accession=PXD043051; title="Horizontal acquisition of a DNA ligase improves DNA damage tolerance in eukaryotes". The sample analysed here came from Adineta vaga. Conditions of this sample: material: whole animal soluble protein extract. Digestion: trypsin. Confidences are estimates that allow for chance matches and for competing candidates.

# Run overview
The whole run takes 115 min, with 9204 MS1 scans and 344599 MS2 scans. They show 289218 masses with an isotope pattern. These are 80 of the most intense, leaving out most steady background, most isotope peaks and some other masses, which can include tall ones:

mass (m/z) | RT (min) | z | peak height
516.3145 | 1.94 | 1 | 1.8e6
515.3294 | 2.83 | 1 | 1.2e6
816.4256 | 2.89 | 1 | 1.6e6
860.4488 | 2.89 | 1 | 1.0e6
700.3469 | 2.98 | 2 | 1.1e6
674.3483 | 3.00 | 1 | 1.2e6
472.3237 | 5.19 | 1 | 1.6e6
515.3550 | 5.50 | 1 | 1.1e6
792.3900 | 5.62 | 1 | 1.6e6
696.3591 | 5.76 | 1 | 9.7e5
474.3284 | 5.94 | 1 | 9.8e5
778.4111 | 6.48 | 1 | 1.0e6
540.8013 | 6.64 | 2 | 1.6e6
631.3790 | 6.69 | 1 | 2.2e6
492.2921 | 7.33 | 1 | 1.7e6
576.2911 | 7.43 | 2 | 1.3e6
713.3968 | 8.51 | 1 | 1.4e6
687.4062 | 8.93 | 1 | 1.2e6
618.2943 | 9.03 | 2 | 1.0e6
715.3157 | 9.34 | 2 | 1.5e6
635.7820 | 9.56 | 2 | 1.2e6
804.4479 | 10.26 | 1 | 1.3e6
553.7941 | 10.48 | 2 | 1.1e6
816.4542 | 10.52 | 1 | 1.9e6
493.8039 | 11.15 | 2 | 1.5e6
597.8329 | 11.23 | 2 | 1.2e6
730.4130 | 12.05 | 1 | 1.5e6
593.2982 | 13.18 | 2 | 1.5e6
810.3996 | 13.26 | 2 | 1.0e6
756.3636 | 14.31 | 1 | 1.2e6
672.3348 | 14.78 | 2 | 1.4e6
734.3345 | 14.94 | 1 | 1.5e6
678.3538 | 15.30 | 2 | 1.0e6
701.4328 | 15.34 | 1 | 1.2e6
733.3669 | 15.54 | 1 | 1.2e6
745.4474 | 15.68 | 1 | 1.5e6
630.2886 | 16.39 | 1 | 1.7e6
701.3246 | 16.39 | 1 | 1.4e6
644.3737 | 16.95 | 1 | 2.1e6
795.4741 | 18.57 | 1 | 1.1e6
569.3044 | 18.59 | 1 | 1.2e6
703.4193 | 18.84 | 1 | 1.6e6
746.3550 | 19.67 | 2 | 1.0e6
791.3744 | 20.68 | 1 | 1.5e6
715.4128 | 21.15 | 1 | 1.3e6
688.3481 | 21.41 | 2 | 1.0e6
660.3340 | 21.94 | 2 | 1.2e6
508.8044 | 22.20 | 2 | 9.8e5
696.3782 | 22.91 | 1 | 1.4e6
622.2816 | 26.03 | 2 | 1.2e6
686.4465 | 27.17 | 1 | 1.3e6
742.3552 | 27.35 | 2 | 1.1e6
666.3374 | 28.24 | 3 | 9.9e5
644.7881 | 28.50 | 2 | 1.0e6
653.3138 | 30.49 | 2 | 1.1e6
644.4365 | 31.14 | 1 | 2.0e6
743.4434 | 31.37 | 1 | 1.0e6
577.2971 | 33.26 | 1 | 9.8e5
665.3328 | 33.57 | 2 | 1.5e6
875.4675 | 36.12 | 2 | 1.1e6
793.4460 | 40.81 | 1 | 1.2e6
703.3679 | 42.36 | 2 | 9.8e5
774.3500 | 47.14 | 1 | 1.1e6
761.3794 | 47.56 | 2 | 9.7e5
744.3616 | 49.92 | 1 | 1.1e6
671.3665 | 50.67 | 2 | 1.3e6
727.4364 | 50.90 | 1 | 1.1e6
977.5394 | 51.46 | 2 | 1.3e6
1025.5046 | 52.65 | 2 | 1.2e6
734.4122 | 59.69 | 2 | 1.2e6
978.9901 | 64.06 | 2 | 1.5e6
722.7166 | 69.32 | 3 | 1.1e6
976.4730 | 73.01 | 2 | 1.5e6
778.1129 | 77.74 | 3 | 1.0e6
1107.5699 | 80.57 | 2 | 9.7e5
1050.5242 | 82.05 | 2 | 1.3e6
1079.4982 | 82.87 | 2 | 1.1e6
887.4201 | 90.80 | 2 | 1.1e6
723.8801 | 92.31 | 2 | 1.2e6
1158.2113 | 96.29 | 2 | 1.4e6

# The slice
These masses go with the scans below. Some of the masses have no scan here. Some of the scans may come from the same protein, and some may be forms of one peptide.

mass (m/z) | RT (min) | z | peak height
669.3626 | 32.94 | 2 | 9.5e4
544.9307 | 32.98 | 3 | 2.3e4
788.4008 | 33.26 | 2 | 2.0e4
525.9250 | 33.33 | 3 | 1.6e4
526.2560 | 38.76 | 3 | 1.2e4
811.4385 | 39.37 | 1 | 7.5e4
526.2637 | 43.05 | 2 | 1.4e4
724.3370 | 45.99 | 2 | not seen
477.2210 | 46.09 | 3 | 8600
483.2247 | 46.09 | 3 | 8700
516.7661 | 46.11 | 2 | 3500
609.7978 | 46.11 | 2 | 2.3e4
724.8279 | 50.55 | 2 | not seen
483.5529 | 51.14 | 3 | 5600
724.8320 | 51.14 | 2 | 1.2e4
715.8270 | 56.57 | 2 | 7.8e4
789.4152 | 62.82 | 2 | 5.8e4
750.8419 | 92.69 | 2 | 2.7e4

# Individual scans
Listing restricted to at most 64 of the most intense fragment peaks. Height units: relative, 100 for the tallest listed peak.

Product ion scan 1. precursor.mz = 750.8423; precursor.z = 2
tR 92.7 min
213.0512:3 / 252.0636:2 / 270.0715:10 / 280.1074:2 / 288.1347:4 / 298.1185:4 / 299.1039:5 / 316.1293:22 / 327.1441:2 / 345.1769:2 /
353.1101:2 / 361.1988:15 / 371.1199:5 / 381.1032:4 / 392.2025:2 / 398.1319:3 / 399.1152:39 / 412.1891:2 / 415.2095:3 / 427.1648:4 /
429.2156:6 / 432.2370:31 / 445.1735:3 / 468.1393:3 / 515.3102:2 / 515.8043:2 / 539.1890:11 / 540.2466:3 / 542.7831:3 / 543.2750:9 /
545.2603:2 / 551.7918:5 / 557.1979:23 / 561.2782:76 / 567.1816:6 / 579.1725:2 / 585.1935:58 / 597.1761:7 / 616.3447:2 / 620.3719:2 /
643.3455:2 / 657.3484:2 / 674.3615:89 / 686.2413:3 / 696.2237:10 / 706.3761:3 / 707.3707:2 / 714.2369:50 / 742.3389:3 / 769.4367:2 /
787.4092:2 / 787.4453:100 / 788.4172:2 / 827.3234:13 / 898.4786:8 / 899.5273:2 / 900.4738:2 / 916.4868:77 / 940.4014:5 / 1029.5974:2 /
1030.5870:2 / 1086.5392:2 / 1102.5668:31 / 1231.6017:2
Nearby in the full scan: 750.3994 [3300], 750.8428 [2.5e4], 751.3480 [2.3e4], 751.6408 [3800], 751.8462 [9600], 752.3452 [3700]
Marked peaks: {"y2": 361.1988, "y3": 432.2370, "y4": 561.2782, "y5": 674.3615, "y6": 787.4453, "y7": 916.4868, "y8": 1102.5668, "y8++": 551.7918, "y9": 1231.6017, "b2": 213.0512, "b3": 270.0715, "b4": 399.1152, "b5": 585.1935, "b6": 714.2369, "b7": 827.3234, "b8": 940.4014, "y3-NH3": 415.2095, "y6-H2O": 769.4367, "y7-H2O": 898.4786, "y8-H2O++": 542.7831, "b3-H2O": 252.0636, "b4-H2O": 381.1032, "b5-H2O": 567.1816, "b6-H2O": 696.2237, "a4": 371.1199, "a5": 557.1979, "a6": 686.2413, "internal EW-CO": 288.1347, "internal EW-H2O": 298.1185, "internal EW": 316.1293, "internal WEL": 429.2156, "internal EWE": 445.1735}
Possible sequences:
* DN[Ammonia-loss]GEWELIEAWR	70%
* another sequence or form	30%
Protein: a variant or close relative of glutamate dehydrogenase [NAD(P)(+)] (EDS130_LOCUS8213, A0A813XEH8, Adineta ricciae), if the peptide is right

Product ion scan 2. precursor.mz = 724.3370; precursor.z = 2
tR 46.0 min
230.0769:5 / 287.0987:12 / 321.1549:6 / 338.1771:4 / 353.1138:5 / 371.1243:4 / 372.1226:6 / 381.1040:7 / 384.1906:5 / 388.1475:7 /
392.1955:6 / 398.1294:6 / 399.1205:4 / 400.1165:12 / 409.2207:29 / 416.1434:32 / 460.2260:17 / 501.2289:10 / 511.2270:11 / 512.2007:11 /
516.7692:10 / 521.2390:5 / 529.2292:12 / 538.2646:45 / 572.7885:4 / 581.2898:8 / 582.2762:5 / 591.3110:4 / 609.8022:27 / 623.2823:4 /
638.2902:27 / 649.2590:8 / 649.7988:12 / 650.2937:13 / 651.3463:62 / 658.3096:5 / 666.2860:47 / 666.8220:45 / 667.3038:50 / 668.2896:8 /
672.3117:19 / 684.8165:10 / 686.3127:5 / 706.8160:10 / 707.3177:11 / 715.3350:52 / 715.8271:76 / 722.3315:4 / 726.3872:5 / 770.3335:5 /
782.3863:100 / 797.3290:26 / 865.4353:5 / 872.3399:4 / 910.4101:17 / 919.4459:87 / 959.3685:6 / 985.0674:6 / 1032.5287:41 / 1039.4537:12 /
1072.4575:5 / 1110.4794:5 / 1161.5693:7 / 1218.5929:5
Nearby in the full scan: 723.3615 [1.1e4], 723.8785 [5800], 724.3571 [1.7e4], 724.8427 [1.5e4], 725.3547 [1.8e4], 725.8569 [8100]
Marked peaks: {"y3": 409.2207, "y4": 538.2646, "y5": 651.3463, "y6": 782.3863, "y7": 919.4459, "y7++": 460.2260, "y8": 1032.5287, "y8++": 516.7692, "y9": 1161.5693, "y9++": 581.2898, "y10": 1218.5929, "y10++": 609.8022, "y11++": 666.8220, "b2": 230.0769, "b3": 287.0987, "b4": 416.1434, "b5": 529.2292, "b6": 666.2860, "b7": 797.3290, "b8": 910.4101, "b9": 1039.4537, "b10": 1110.4794, "y2-NH3": 321.1549, "y3-NH3": 392.1955, "y4-NH3": 521.2390, "y11-NH3++": 658.3096, "b4-H2O": 398.1294, "b5-NH3": 512.2007, "b6-NH3": 649.2590, "b9-H2O++": 511.2270, "a4": 388.1475, "a5": 501.2289, "a6": 638.2902, "prec-H2O++": 715.3350, "prec-NH3++": 715.8271}
Possible sequences:
* DNGELHMIEAYR	99%
Protein: glutamate dehydrogenase [NAD(P)(+)] (EDS130_LOCUS8213, A0A813XEH8, Adineta ricciae)

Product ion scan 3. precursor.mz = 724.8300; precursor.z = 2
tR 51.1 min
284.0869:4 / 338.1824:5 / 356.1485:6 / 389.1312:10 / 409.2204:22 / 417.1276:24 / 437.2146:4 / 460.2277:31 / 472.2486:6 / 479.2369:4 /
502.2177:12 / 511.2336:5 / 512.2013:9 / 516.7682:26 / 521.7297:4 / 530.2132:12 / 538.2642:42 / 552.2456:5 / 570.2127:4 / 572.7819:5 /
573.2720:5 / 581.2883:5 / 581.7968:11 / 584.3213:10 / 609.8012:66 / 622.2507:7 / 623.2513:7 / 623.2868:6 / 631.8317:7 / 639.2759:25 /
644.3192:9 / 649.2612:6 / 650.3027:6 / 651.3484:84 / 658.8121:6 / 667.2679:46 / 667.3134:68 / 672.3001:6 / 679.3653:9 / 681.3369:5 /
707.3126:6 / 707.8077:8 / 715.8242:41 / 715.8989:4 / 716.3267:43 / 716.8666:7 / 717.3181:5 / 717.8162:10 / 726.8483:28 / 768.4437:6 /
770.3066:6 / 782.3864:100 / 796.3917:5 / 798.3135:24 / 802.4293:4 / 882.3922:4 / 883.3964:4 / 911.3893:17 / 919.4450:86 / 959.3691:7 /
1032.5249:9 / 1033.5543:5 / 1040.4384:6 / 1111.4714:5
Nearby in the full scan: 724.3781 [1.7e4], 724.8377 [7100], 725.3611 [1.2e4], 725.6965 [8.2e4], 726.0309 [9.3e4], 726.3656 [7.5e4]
Compared with scan 2, the neutral mass is about 0.99 Da heavier. Shared peaks include that scan's y5, y6, y7, y7++, y8, y8++, y9++ and y10++. Moved by the same mass: scan 2's b4 to 417.1276, b5 to 530.2132, b6 to 667.2679, b7 to 798.3135, b8 to 911.3893.
Marked peaks: {"y2": 338.1824, "y3": 409.2204, "y4": 538.2642, "y5": 651.3484, "y6": 782.3864, "y7": 919.4450, "y7++": 460.2277, "y8": 1032.5249, "y8++": 516.7682, "y9++": 581.2883, "y10++": 609.8012, "y11++": 667.3134, "b4": 417.1276, "b5": 530.2132, "b6": 667.2679, "b7": 798.3135, "b8": 911.3893, "b9": 1040.4384, "b10": 1111.4714, "y9-NH3++": 572.7819, "y11-NH3++": 658.8121, "b5-H2O": 512.2013, "b6-H2O": 649.2612, "a4": 389.1312, "a5": 502.2177, "a6": 639.2759, "a8": 883.3964, "prec-H2O++": 715.8242, "prec-NH3++": 716.3267, "internal GELH": 437.2146, "internal ELHM": 511.2336}
Possible sequences:
* DN[Deamidated]GELHMIEAYR	99%
Protein: glutamate dehydrogenase [NAD(P)(+)] (EDS130_LOCUS8213, A0A813XEH8, Adineta ricciae)

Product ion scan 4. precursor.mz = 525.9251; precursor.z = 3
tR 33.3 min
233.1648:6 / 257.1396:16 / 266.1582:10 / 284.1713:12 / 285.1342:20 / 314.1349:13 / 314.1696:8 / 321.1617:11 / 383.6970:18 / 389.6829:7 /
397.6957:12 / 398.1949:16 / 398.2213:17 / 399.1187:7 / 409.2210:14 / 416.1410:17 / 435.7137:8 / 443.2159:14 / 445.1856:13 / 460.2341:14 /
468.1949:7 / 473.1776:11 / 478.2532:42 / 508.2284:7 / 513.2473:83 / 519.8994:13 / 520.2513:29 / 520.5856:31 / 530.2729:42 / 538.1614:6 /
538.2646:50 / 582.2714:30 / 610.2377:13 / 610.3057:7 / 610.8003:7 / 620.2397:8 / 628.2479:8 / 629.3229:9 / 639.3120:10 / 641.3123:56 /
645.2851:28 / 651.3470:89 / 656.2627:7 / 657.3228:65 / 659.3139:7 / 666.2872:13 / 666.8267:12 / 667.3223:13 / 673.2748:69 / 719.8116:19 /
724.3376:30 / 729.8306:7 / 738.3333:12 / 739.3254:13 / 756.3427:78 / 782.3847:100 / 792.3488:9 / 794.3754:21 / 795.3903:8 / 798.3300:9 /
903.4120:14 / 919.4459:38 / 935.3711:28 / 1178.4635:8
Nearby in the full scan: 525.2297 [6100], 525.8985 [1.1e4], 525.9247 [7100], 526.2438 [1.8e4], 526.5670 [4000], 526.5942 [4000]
Against scan 2, the neutral mass is about 128.09 Da heavier. The peaks in common include scan 2's y3, y4, y5, y6, y7, y7++ and y11++. Shifted by that mass: that scan's b5 to 657.3228 (b6 here), b6 to 794.3754 (b7 here).
Marked peaks: {"y3": 409.2210, "y4": 538.2646, "y5": 651.3470, "y6": 782.3847, "y7": 919.4459, "y7++": 460.2341, "y11++": 666.8267, "y12++": 724.3376, "b6": 657.3228, "b7": 794.3754, "b7++": 397.6957, "y2-NH3": 321.1617, "b6-H2O": 639.3120, "b11-H2O++": 610.8003, "prec-NH3+++": 520.2513, "internal IEA": 314.1696, "internal DNGE": 416.1410, "prec-NH3+++ isotope": 520.5856, "y11++ isotope": 667.3223}
Possible sequences:
* KDNGELHMIEAYR	99%
Protein: glutamate dehydrogenase [NAD(P)(+)] (EDS130_LOCUS8213, A0A813XEH8, Adineta ricciae)

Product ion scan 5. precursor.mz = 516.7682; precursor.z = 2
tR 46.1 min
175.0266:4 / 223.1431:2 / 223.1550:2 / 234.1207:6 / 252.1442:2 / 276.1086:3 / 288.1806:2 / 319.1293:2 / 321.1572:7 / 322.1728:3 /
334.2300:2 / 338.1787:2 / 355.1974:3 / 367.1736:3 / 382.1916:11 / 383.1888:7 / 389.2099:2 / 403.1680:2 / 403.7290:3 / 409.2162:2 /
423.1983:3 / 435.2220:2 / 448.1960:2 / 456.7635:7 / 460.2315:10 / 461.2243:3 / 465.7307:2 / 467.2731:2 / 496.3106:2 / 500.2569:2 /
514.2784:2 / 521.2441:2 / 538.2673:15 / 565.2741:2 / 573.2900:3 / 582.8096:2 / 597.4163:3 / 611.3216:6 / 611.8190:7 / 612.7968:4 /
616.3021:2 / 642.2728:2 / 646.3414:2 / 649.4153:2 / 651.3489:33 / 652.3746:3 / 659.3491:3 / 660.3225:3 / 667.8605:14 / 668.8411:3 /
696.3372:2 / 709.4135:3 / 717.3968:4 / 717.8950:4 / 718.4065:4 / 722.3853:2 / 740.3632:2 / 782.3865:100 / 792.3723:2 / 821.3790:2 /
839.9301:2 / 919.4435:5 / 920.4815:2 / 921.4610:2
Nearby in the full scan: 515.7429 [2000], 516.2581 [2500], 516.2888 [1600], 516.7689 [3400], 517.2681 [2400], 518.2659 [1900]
Against scan 2, this peptide measures about 415.14 Da lighter. The peaks in common include scan 2's y3, y4, y5, y6, y7 and y7++. Moved by the same mass: that scan's b7 to 382.1916 (b3 here).
Marked peaks: {"y2": 338.1787, "y3": 409.2162, "y4": 538.2673, "y5": 651.3489, "y6": 782.3865, "y7": 919.4435, "y7++": 460.2315, "b3": 382.1916, "y2-NH3": 321.1572, "y4-NH3": 521.2441, "y6-NH3++": 383.1888, "a2": 223.1550}
Possible sequences:
* LHMIEAYR	99%
Protein: glutamate dehydrogenase [NAD(P)(+)] (EDS130_LOCUS8213, A0A813XEH8, Adineta ricciae)

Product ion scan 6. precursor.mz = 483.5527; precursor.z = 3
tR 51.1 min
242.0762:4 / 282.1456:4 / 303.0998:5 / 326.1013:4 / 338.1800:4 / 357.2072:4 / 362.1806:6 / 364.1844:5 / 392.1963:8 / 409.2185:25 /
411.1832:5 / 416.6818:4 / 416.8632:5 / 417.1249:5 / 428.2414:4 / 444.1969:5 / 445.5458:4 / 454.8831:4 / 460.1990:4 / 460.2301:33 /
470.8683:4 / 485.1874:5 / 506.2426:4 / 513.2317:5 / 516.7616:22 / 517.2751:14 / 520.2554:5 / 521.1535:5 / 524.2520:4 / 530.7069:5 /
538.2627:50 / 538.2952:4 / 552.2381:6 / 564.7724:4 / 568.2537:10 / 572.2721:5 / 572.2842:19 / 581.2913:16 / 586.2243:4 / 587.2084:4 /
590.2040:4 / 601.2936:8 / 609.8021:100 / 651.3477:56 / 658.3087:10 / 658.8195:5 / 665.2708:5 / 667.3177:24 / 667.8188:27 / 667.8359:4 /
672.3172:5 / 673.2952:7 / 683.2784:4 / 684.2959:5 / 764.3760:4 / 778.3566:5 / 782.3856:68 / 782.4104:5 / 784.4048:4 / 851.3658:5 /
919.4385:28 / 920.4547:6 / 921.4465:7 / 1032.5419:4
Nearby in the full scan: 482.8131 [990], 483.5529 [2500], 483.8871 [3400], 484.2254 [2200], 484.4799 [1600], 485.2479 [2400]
Same neutral mass as scan 3, in a different charge state and at about the same time. The peaks in common include that scan's y6, y7, y7++, y8, y8++, y9++, y10++ and y11++.
Marked peaks: {"y2": 338.1800, "y3": 409.2185, "y4": 538.2627, "y5": 651.3477, "y6": 782.3856, "y7": 919.4385, "y7++": 460.2301, "y8": 1032.5419, "y8++": 516.7616, "y9++": 581.2913, "y10++": 609.8021, "y11++": 667.3177, "b4": 417.1249, "y3-NH3": 392.1963, "y4-H2O": 520.2554, "y6-H2O": 764.3760, "y9-H2O++": 572.2842, "y10-NH3++": 601.2936, "y11-H2O++": 658.3087, "y11++ isotope": 667.8188}
Possible sequences:
* DN[Deamidated]GELHMIEAYR	99%
Protein: glutamate dehydrogenase [NAD(P)(+)] (EDS130_LOCUS8213, A0A813XEH8, Adineta ricciae)

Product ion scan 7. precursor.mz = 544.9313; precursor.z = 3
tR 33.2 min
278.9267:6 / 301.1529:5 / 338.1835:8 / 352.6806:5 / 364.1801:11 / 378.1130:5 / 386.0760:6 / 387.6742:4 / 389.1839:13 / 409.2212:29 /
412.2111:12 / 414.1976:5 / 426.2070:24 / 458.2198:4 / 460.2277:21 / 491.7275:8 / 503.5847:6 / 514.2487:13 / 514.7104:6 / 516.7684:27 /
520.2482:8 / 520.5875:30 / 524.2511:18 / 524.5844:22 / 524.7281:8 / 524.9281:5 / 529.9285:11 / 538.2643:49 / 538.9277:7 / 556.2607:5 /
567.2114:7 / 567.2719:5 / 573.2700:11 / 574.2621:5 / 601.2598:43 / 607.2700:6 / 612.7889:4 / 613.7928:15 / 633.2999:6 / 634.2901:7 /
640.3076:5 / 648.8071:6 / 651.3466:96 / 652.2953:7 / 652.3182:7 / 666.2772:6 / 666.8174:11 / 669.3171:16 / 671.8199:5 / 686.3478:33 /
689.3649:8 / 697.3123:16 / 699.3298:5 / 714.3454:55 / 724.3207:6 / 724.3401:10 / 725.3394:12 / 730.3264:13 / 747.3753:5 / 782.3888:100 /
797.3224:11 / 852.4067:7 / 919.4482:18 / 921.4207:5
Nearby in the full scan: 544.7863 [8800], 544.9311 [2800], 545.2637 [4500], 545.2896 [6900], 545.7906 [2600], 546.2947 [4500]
Against scan 4, the neutral mass is about 57.02 Da heavier. Recurring here: that scan's y3, y4, y5, y6, y7, y7++, y11++ and y12++. Moved by the same mass, divided by the ion's charge: scan 4's b6 to 714.3454, b7++ to 426.2070.
Marked peaks: {"y2": 338.1835, "y3": 409.2212, "y4": 538.2643, "y5": 651.3466, "y6": 782.3888, "y7": 919.4482, "y7++": 460.2277, "y8++": 516.7684, "y11++": 666.8174, "y12++": 724.3401, "b2": 301.1529, "b5": 601.2598, "b6": 714.3454, "b7++": 426.2070, "b8++": 491.7275, "b10++": 612.7889, "y4-H2O": 520.2482, "b6-NH3": 697.3123, "a6": 686.3478, "prec-H2O+++": 538.9277, "internal NGEL": 414.1976}
Possible sequences:
* K[Carbamidomethyl]DNGELHMIEAYR	85%
* another sequence or form	15%
Protein: glutamate dehydrogenase [NAD(P)(+)] (EDS130_LOCUS8213, A0A813XEH8, Adineta ricciae)

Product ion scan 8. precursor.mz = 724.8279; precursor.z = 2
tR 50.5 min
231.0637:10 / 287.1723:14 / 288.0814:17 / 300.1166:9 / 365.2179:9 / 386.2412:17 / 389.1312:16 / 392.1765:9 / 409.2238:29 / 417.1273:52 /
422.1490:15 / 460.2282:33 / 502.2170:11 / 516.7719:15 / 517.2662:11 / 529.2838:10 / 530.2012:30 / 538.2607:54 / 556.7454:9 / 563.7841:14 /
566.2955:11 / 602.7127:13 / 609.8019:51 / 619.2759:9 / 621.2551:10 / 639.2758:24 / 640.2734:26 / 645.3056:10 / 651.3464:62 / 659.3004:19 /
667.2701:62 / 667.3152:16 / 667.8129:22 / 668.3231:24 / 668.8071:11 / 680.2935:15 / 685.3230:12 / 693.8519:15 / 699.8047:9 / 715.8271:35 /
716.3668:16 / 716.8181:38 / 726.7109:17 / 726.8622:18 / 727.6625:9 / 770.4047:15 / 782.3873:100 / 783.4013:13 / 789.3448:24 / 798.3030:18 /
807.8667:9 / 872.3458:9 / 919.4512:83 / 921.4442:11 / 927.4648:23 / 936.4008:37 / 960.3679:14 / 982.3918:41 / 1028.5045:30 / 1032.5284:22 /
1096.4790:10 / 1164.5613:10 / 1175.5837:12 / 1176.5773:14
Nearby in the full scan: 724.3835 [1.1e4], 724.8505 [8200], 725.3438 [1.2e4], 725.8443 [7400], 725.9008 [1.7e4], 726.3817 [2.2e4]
Same precursor as scan 3. Shared peaks include scan 3's y5, y6, y7, y7++, y8, y8++, y10++ and y11++.
Marked peaks: {"y3": 409.2238, "y4": 538.2607, "y5": 651.3464, "y6": 782.3873, "y7": 919.4512, "y7++": 460.2282, "y8": 1032.5284, "y8++": 516.7719, "y10++": 609.8019, "y11++": 667.3152, "b2": 231.0637, "b3": 288.0814, "b4": 417.1273, "b5": 530.2012, "b6": 667.2701, "b7": 798.3030, "a4": 389.1312, "a5": 502.2170, "a6": 639.2758, "prec-H2O++": 715.8271, "y11++ isotope": 667.8129}
Possible sequences:
* DN[Deamidated]GELHMIEAYR	99%
Protein: glutamate dehydrogenase [NAD(P)(+)] (EDS130_LOCUS8213, A0A813XEH8, Adineta ricciae)

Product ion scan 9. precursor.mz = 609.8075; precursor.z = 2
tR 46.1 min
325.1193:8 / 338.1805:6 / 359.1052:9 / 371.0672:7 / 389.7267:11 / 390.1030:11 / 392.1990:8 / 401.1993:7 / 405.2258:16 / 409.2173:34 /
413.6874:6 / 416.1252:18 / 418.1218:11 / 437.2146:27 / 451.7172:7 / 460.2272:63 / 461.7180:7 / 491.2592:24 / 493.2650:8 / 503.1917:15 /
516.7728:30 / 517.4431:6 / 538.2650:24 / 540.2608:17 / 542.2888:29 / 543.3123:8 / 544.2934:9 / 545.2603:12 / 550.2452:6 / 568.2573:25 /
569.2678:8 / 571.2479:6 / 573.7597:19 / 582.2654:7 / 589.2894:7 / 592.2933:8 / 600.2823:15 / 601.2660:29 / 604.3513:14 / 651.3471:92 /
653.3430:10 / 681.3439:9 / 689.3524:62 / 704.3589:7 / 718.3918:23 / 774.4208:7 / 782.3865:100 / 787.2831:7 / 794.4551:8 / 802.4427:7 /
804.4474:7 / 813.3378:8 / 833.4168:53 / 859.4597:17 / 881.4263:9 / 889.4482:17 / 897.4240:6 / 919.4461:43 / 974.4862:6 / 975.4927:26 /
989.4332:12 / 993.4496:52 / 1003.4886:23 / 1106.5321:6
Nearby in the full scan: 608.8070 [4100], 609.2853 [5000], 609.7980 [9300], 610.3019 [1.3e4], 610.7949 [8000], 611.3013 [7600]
Against scan 5, the neutral mass is about 186.08 Da heavier. Recurring here: that scan's y2, y3, y4, y5, y6, y7 and y7++. Shifted by that mass: scan 5's b3 to 568.2573 (b5 here).
Marked peaks: {"y2": 338.1805, "y3": 409.2173, "y4": 538.2650, "y5": 651.3471, "y6": 782.3865, "y7": 919.4461, "y7++": 460.2272, "y8++": 516.7728, "b4": 437.2146, "b5": 568.2573, "b6": 681.3439, "b8": 881.4263, "y3-NH3": 392.1990, "y7-NH3++": 451.7172, "b5-H2O": 550.2452, "a5": 540.2608, "a6": 653.3430}
Possible sequences:
* GELHMIEAYR	90%
Protein: glutamate dehydrogenase [NAD(P)(+)] (EDS130_LOCUS8213, A0A813XEH8, Adineta ricciae)

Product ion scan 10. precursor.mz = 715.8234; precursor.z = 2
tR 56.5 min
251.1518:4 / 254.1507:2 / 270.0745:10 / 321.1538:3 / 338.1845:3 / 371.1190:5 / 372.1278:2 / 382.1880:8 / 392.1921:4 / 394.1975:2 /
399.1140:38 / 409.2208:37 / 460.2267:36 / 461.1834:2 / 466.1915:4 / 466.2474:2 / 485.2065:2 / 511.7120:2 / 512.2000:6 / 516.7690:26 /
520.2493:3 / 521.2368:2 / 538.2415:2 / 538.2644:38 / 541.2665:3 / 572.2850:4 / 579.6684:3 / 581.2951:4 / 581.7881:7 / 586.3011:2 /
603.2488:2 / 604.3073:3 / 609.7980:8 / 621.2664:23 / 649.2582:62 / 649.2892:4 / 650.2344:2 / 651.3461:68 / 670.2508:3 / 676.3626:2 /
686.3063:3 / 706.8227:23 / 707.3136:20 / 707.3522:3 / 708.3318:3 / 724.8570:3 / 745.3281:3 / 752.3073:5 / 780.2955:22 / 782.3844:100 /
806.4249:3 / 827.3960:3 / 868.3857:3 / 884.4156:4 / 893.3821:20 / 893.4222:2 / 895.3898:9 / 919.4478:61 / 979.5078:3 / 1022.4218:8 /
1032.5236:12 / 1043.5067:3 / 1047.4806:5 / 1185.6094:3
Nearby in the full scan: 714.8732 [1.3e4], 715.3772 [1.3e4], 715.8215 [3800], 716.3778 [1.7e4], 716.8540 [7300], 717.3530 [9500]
Relative to scan 2, the neutral mass is about 17.03 Da lighter. Shared peaks include that scan's y5, y6, y7, y7++, y8, y8++, y9++ and y10++. Shifted by that mass: that scan's b3 to 270.0745, b4 to 399.1140, b5 to 512.2000, b6 to 649.2582, b7 to 780.2955.
Marked peaks: {"y2": 338.1845, "y3": 409.2208, "y4": 538.2644, "y5": 651.3461, "y6": 782.3844, "y7": 919.4478, "y7++": 460.2267, "y8": 1032.5236, "y8++": 516.7690, "y9++": 581.2951, "y10++": 609.7980, "b3": 270.0745, "b4": 399.1140, "b5": 512.2000, "b6": 649.2582, "b7": 780.2955, "b8": 893.3821, "b9": 1022.4218, "b9++": 511.7120, "y2-NH3": 321.1538, "y3-NH3": 392.1921, "y4-H2O": 520.2493, "y4-NH3": 521.2368, "y9-H2O++": 572.2850, "a4": 371.1190, "a6": 621.2664, "a7": 752.3073, "prec-H2O++": 706.8227, "prec-NH3++": 707.3136, "internal LH": 251.1518, "internal LHM": 382.1880}
Possible sequences:
* DN[Ammonia-loss]GELHMIEAYR	75%
* another sequence or form	25%
Protein: glutamate dehydrogenase [NAD(P)(+)] (EDS130_LOCUS8213, A0A813XEH8, Adineta ricciae), if the peptide is right

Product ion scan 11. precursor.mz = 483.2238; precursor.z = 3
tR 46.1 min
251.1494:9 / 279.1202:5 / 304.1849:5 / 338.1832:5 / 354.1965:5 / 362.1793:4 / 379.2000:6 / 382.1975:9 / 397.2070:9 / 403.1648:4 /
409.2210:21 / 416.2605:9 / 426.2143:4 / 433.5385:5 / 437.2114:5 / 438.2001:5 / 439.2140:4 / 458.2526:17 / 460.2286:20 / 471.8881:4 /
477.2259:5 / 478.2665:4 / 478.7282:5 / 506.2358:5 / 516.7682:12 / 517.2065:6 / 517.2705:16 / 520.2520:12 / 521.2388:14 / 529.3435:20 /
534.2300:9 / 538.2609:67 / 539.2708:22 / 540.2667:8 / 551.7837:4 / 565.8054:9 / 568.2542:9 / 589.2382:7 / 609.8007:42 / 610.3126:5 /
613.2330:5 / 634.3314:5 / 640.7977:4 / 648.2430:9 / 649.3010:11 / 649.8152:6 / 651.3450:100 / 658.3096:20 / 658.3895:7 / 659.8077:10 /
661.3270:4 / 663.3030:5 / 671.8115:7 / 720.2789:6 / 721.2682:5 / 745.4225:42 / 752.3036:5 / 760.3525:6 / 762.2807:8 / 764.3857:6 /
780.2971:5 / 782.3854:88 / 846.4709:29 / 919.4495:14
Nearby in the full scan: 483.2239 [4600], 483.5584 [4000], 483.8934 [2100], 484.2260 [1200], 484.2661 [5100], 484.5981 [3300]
Same neutral mass as scan 2, in a different charge state and at about the same time. Recurring here: that scan's y3, y4, y5, y6, y7, y7++, y8++ and y10++.
Marked peaks: {"y2": 338.1832, "y3": 409.2210, "y4": 538.2609, "y5": 651.3450, "y6": 782.3854, "y7": 919.4495, "y7++": 460.2286, "y8++": 516.7682, "y10++": 609.8007, "y4-H2O": 520.2520, "y4-NH3": 521.2388, "y6-H2O": 764.3857, "y11-NH3++": 658.3096, "b7-NH3": 780.2971, "prec-H2O+++": 477.2259, "internal LH": 251.1494, "internal GELH": 437.2114, "y8++ isotope": 517.2705}
Possible sequences:
* DNGELHMIEAYR	99%
Protein: glutamate dehydrogenase [NAD(P)(+)] (EDS130_LOCUS8213, A0A813XEH8, Adineta ricciae)

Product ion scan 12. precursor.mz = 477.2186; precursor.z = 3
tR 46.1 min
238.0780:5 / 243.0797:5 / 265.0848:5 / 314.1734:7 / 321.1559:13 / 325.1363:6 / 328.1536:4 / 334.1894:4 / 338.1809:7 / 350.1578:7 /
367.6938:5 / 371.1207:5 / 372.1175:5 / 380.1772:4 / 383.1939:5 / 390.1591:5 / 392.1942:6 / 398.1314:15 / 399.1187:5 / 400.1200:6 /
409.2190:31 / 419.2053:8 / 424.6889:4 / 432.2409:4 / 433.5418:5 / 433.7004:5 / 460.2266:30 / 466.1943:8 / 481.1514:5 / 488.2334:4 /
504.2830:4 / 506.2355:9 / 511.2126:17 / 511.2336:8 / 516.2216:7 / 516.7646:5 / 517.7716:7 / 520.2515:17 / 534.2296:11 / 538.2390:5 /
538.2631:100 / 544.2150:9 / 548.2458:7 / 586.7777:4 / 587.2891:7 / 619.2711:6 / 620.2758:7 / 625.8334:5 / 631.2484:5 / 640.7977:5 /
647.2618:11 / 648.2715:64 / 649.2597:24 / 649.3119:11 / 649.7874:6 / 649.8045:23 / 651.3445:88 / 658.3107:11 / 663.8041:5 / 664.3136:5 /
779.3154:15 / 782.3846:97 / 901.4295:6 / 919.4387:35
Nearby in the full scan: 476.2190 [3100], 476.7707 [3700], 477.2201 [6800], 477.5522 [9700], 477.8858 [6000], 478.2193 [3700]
Marked peaks: {"y2": 338.1809, "y3": 409.2190, "y4": 538.2631, "y5": 651.3445, "y6": 782.3846, "y7": 919.4387, "y7++": 460.2266, "y8++": 516.7646, "b4": 398.1314, "b5": 511.2126, "b6": 648.2715, "b7": 779.3154, "b7++": 390.1591, "y2-NH3": 321.1559, "y3-NH3": 392.1942, "y4-H2O": 520.2515, "y7-H2O": 901.4295, "y11-NH3++": 658.3107, "b6-NH3": 631.2484, "b11-H2O++": 619.2711, "a6": 620.2758, "internal ELHM": 511.2336}
Possible sequences:
* D[Dehydrated]NGELHMIEAYR	45%
* DNGE[Dehydrated]LHMIEAYR	40%
* another sequence or form	15%
Protein: glutamate dehydrogenase [NAD(P)(+)] (EDS130_LOCUS8213, A0A813XEH8, Adineta ricciae)

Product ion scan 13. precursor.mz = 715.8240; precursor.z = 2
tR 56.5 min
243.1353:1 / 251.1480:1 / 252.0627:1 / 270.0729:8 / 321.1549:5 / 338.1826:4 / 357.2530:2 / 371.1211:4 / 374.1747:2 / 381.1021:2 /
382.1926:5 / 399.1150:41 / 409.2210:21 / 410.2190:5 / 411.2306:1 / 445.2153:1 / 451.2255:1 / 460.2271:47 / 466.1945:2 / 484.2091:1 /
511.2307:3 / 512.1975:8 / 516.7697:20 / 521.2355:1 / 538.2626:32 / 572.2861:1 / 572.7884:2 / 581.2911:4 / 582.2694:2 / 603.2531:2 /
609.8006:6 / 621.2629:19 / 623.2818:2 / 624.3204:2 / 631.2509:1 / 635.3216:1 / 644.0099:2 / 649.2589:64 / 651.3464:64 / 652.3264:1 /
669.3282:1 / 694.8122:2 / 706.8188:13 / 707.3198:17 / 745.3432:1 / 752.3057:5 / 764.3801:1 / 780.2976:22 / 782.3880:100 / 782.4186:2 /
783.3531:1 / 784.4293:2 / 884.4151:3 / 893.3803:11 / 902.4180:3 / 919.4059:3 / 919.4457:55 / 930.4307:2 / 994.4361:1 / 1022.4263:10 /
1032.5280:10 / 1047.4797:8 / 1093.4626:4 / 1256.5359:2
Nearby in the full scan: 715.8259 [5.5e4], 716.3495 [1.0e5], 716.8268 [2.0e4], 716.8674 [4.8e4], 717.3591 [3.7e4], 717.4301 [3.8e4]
Against scan 11, the neutral mass is about 17.02 Da lighter. Recurring here: scan 11's y3, y4, y5, y6, y7, y7++, y8++ and y10++.
Marked peaks: {"y2": 338.1826, "y3": 409.2210, "y4": 538.2626, "y5": 651.3464, "y6": 782.3880, "y7": 919.4457, "y7++": 460.2271, "y8": 1032.5280, "y8++": 516.7697, "y9++": 581.2911, "y10++": 609.8006, "b3": 270.0729, "b4": 399.1150, "b5": 512.1975, "b6": 649.2589, "b7": 780.2976, "b8": 893.3803, "b9": 1022.4263, "b10": 1093.4626, "b11": 1256.5359, "y2-NH3": 321.1549, "y4-NH3": 521.2355, "y6-H2O": 764.3801, "y7-NH3": 902.4180, "y7-H2O++": 451.2255, "y9-H2O++": 572.2861, "b3-H2O": 252.0627, "b4-H2O": 381.1021, "b6-H2O": 631.2509, "a4": 371.1211, "a6": 621.2629, "a7": 752.3057, "a9": 994.4361, "prec-H2O++": 706.8188, "internal EL": 243.1353, "internal MIE": 374.1747, "internal LHM": 382.1926, "internal MIEA": 445.2153, "internal ELHM": 511.2307, "prec-H2O++ isotope": 707.3198}
Possible sequences:
* DN[Ammonia-loss]GELHMIEAYR	75%
* another sequence or form	25%
Protein: glutamate dehydrogenase [NAD(P)(+)] (EDS130_LOCUS8213, A0A813XEH8, Adineta ricciae), if the peptide is right

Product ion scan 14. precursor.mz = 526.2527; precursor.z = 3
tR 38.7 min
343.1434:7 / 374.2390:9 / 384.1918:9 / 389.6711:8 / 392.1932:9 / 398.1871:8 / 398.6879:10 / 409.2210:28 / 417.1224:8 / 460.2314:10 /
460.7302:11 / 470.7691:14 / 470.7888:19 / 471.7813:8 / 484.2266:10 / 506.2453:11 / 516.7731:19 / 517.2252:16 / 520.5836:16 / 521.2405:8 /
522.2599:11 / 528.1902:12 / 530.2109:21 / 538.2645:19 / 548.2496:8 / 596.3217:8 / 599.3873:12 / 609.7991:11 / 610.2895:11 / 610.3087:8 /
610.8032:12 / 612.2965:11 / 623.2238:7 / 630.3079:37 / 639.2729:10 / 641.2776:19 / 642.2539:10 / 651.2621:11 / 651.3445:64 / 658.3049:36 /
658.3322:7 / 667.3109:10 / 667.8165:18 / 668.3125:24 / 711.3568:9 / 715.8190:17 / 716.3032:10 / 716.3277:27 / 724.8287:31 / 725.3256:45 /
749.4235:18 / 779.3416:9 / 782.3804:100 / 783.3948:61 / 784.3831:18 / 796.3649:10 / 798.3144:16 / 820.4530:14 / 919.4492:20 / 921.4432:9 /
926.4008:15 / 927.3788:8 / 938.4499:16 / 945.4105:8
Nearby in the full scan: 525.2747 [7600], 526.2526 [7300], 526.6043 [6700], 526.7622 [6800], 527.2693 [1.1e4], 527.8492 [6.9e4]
Compared with scan 4, this peptide measures about 0.98 Da heavier. Shared peaks include that scan's y3, y4, y5, y6, y7 and y7++. Moved by the same mass, divided by the ion's charge: scan 4's b6 to 658.3049, b7++ to 398.1871, y11++ to 667.3109, y12++ to 724.8287.
Marked peaks: {"y3": 409.2210, "y4": 538.2645, "y5": 651.3445, "y6": 782.3804, "y7": 919.4492, "y7++": 460.2314, "y8++": 516.7731, "y10++": 609.7991, "y11++": 667.3109, "y12++": 724.8287, "b6": 658.3049, "b7++": 398.1871, "b8": 926.4008, "y3-NH3": 392.1932, "y4-NH3": 521.2405, "y12-H2O++": 715.8190, "y12-NH3++": 716.3032, "b5-NH3": 528.1902, "b6-NH3": 641.2776, "b7-NH3++": 389.6711, "a6": 630.3079, "prec-NH3+++": 520.5836, "y7++ isotope": 460.7302, "y12++ isotope": 725.3256}
Possible sequences:
* KDN[Deamidated]GELHMIEAYR	95%
Protein: glutamate dehydrogenase [NAD(P)(+)] (EDS130_LOCUS8213, A0A813XEH8, Adineta ricciae)

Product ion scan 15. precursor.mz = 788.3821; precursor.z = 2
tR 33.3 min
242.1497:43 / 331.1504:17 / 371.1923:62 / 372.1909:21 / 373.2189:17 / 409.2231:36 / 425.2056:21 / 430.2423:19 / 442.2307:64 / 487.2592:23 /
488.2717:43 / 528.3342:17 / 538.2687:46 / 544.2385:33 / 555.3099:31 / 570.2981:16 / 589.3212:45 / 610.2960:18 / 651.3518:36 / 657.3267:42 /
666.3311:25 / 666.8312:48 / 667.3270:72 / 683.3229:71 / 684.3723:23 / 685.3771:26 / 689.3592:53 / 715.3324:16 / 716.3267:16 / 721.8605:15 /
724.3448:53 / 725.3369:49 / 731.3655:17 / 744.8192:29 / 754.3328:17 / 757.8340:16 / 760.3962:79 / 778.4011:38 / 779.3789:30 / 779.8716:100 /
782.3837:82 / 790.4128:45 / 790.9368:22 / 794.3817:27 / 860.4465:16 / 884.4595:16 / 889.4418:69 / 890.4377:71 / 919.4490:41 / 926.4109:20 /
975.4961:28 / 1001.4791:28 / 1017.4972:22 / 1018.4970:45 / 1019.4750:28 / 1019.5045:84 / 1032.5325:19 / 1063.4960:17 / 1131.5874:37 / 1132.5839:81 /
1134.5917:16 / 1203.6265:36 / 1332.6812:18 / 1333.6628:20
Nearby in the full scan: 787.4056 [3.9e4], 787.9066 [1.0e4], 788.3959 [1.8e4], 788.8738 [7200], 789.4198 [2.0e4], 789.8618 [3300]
Same neutral mass as scan 4, in a different charge state and at about the same time. The peaks in common include that scan's b7, y3, y4, y5, y6, y7, y11++ and y12++.
Marked peaks: {"y3": 409.2231, "y4": 538.2687, "y5": 651.3518, "y6": 782.3837, "y7": 919.4490, "y8": 1032.5325, "y11++": 666.8312, "y12++": 724.3448, "b5": 544.2385, "b6": 657.3267, "b7": 794.3817, "y12-H2O++": 715.3324, "prec-H2O++": 779.3789, "prec-NH3++": 779.8716, "y11++ isotope": 667.3270}
Possible sequences:
* KDNGELHMIEAYR	99%
Protein: glutamate dehydrogenase [NAD(P)(+)] (EDS130_LOCUS8213, A0A813XEH8, Adineta ricciae)

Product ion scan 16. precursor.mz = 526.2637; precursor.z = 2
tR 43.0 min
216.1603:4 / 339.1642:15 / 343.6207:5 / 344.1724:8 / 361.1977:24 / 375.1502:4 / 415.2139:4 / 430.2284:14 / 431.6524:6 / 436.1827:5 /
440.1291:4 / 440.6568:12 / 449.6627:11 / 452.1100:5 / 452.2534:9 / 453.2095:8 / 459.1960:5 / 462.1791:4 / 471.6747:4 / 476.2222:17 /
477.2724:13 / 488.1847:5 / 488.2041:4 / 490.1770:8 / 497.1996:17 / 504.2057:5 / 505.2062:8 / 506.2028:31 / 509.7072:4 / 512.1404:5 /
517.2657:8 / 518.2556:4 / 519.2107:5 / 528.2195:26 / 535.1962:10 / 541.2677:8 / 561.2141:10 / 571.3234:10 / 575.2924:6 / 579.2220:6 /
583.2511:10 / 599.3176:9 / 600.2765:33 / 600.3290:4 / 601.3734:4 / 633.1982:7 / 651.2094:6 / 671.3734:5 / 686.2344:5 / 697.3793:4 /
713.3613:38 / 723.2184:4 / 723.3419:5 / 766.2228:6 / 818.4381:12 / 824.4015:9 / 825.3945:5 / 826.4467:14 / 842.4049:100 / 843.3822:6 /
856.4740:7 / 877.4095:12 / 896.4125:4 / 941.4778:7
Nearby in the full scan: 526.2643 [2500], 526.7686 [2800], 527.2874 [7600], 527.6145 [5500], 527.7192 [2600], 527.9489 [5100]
Marked peaks: none
Possible sequences: none found

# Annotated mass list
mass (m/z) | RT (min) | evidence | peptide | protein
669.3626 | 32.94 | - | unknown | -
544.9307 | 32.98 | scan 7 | K[Carbamidomethyl]DNGELHMIEAYR | glutamate dehydrogenase [NAD(P)(+)] (A0A813XEH8)
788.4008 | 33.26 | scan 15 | KDNGELHMIEAYR | glutamate dehydrogenase [NAD(P)(+)] (A0A813XEH8)
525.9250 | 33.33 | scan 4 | KDNGELHMIEAYR | glutamate dehydrogenase [NAD(P)(+)] (A0A813XEH8)
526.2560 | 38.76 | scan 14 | KDN[Deamidated]GELHMIEAYR | glutamate dehydrogenase [NAD(P)(+)] (A0A813XEH8)
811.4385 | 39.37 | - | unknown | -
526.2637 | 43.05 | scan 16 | unknown | -
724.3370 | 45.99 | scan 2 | DNGELHMIEAYR | glutamate dehydrogenase [NAD(P)(+)] (A0A813XEH8)
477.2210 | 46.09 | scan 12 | D[Dehydrated]NGELHMIEAYR (site uncertain) | glutamate dehydrogenase [NAD(P)(+)] (A0A813XEH8)
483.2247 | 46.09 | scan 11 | DNGELHMIEAYR | glutamate dehydrogenase [NAD(P)(+)] (A0A813XEH8)
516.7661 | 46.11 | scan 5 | LHMIEAYR | glutamate dehydrogenase [NAD(P)(+)] (A0A813XEH8)
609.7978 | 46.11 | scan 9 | GELHMIEAYR | glutamate dehydrogenase [NAD(P)(+)] (A0A813XEH8)
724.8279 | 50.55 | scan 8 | DN[Deamidated]GELHMIEAYR | glutamate dehydrogenase [NAD(P)(+)] (A0A813XEH8)
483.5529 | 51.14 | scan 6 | DN[Deamidated]GELHMIEAYR | glutamate dehydrogenase [NAD(P)(+)] (A0A813XEH8)
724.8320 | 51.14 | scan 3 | DN[Deamidated]GELHMIEAYR | glutamate dehydrogenase [NAD(P)(+)] (A0A813XEH8)
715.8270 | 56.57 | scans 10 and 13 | DN[Ammonia-loss]GELHMIEAYR (uncertain) | glutamate dehydrogenase [NAD(P)(+)] (A0A813XEH8), if the peptide is right
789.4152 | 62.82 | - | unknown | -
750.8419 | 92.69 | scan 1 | DN[Ammonia-loss]GEWELIEAWR (uncertain) | a variant or close relative of glutamate dehydrogenase [NAD(P)(+)] (A0A813XEH8), if the peptide is right

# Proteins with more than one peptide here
- Scans 2, 3, 4, 5, 6, 7, 8, 9, 11, 12, 14 and 15: 4 peptides of glutamate dehydrogenase [NAD(P)(+)] (EDS130_LOCUS8213, A0A813XEH8, Adineta ricciae). These scans cover residues 104-116 of its 543 residues. Scans 1, 10 and 13 may belong here too.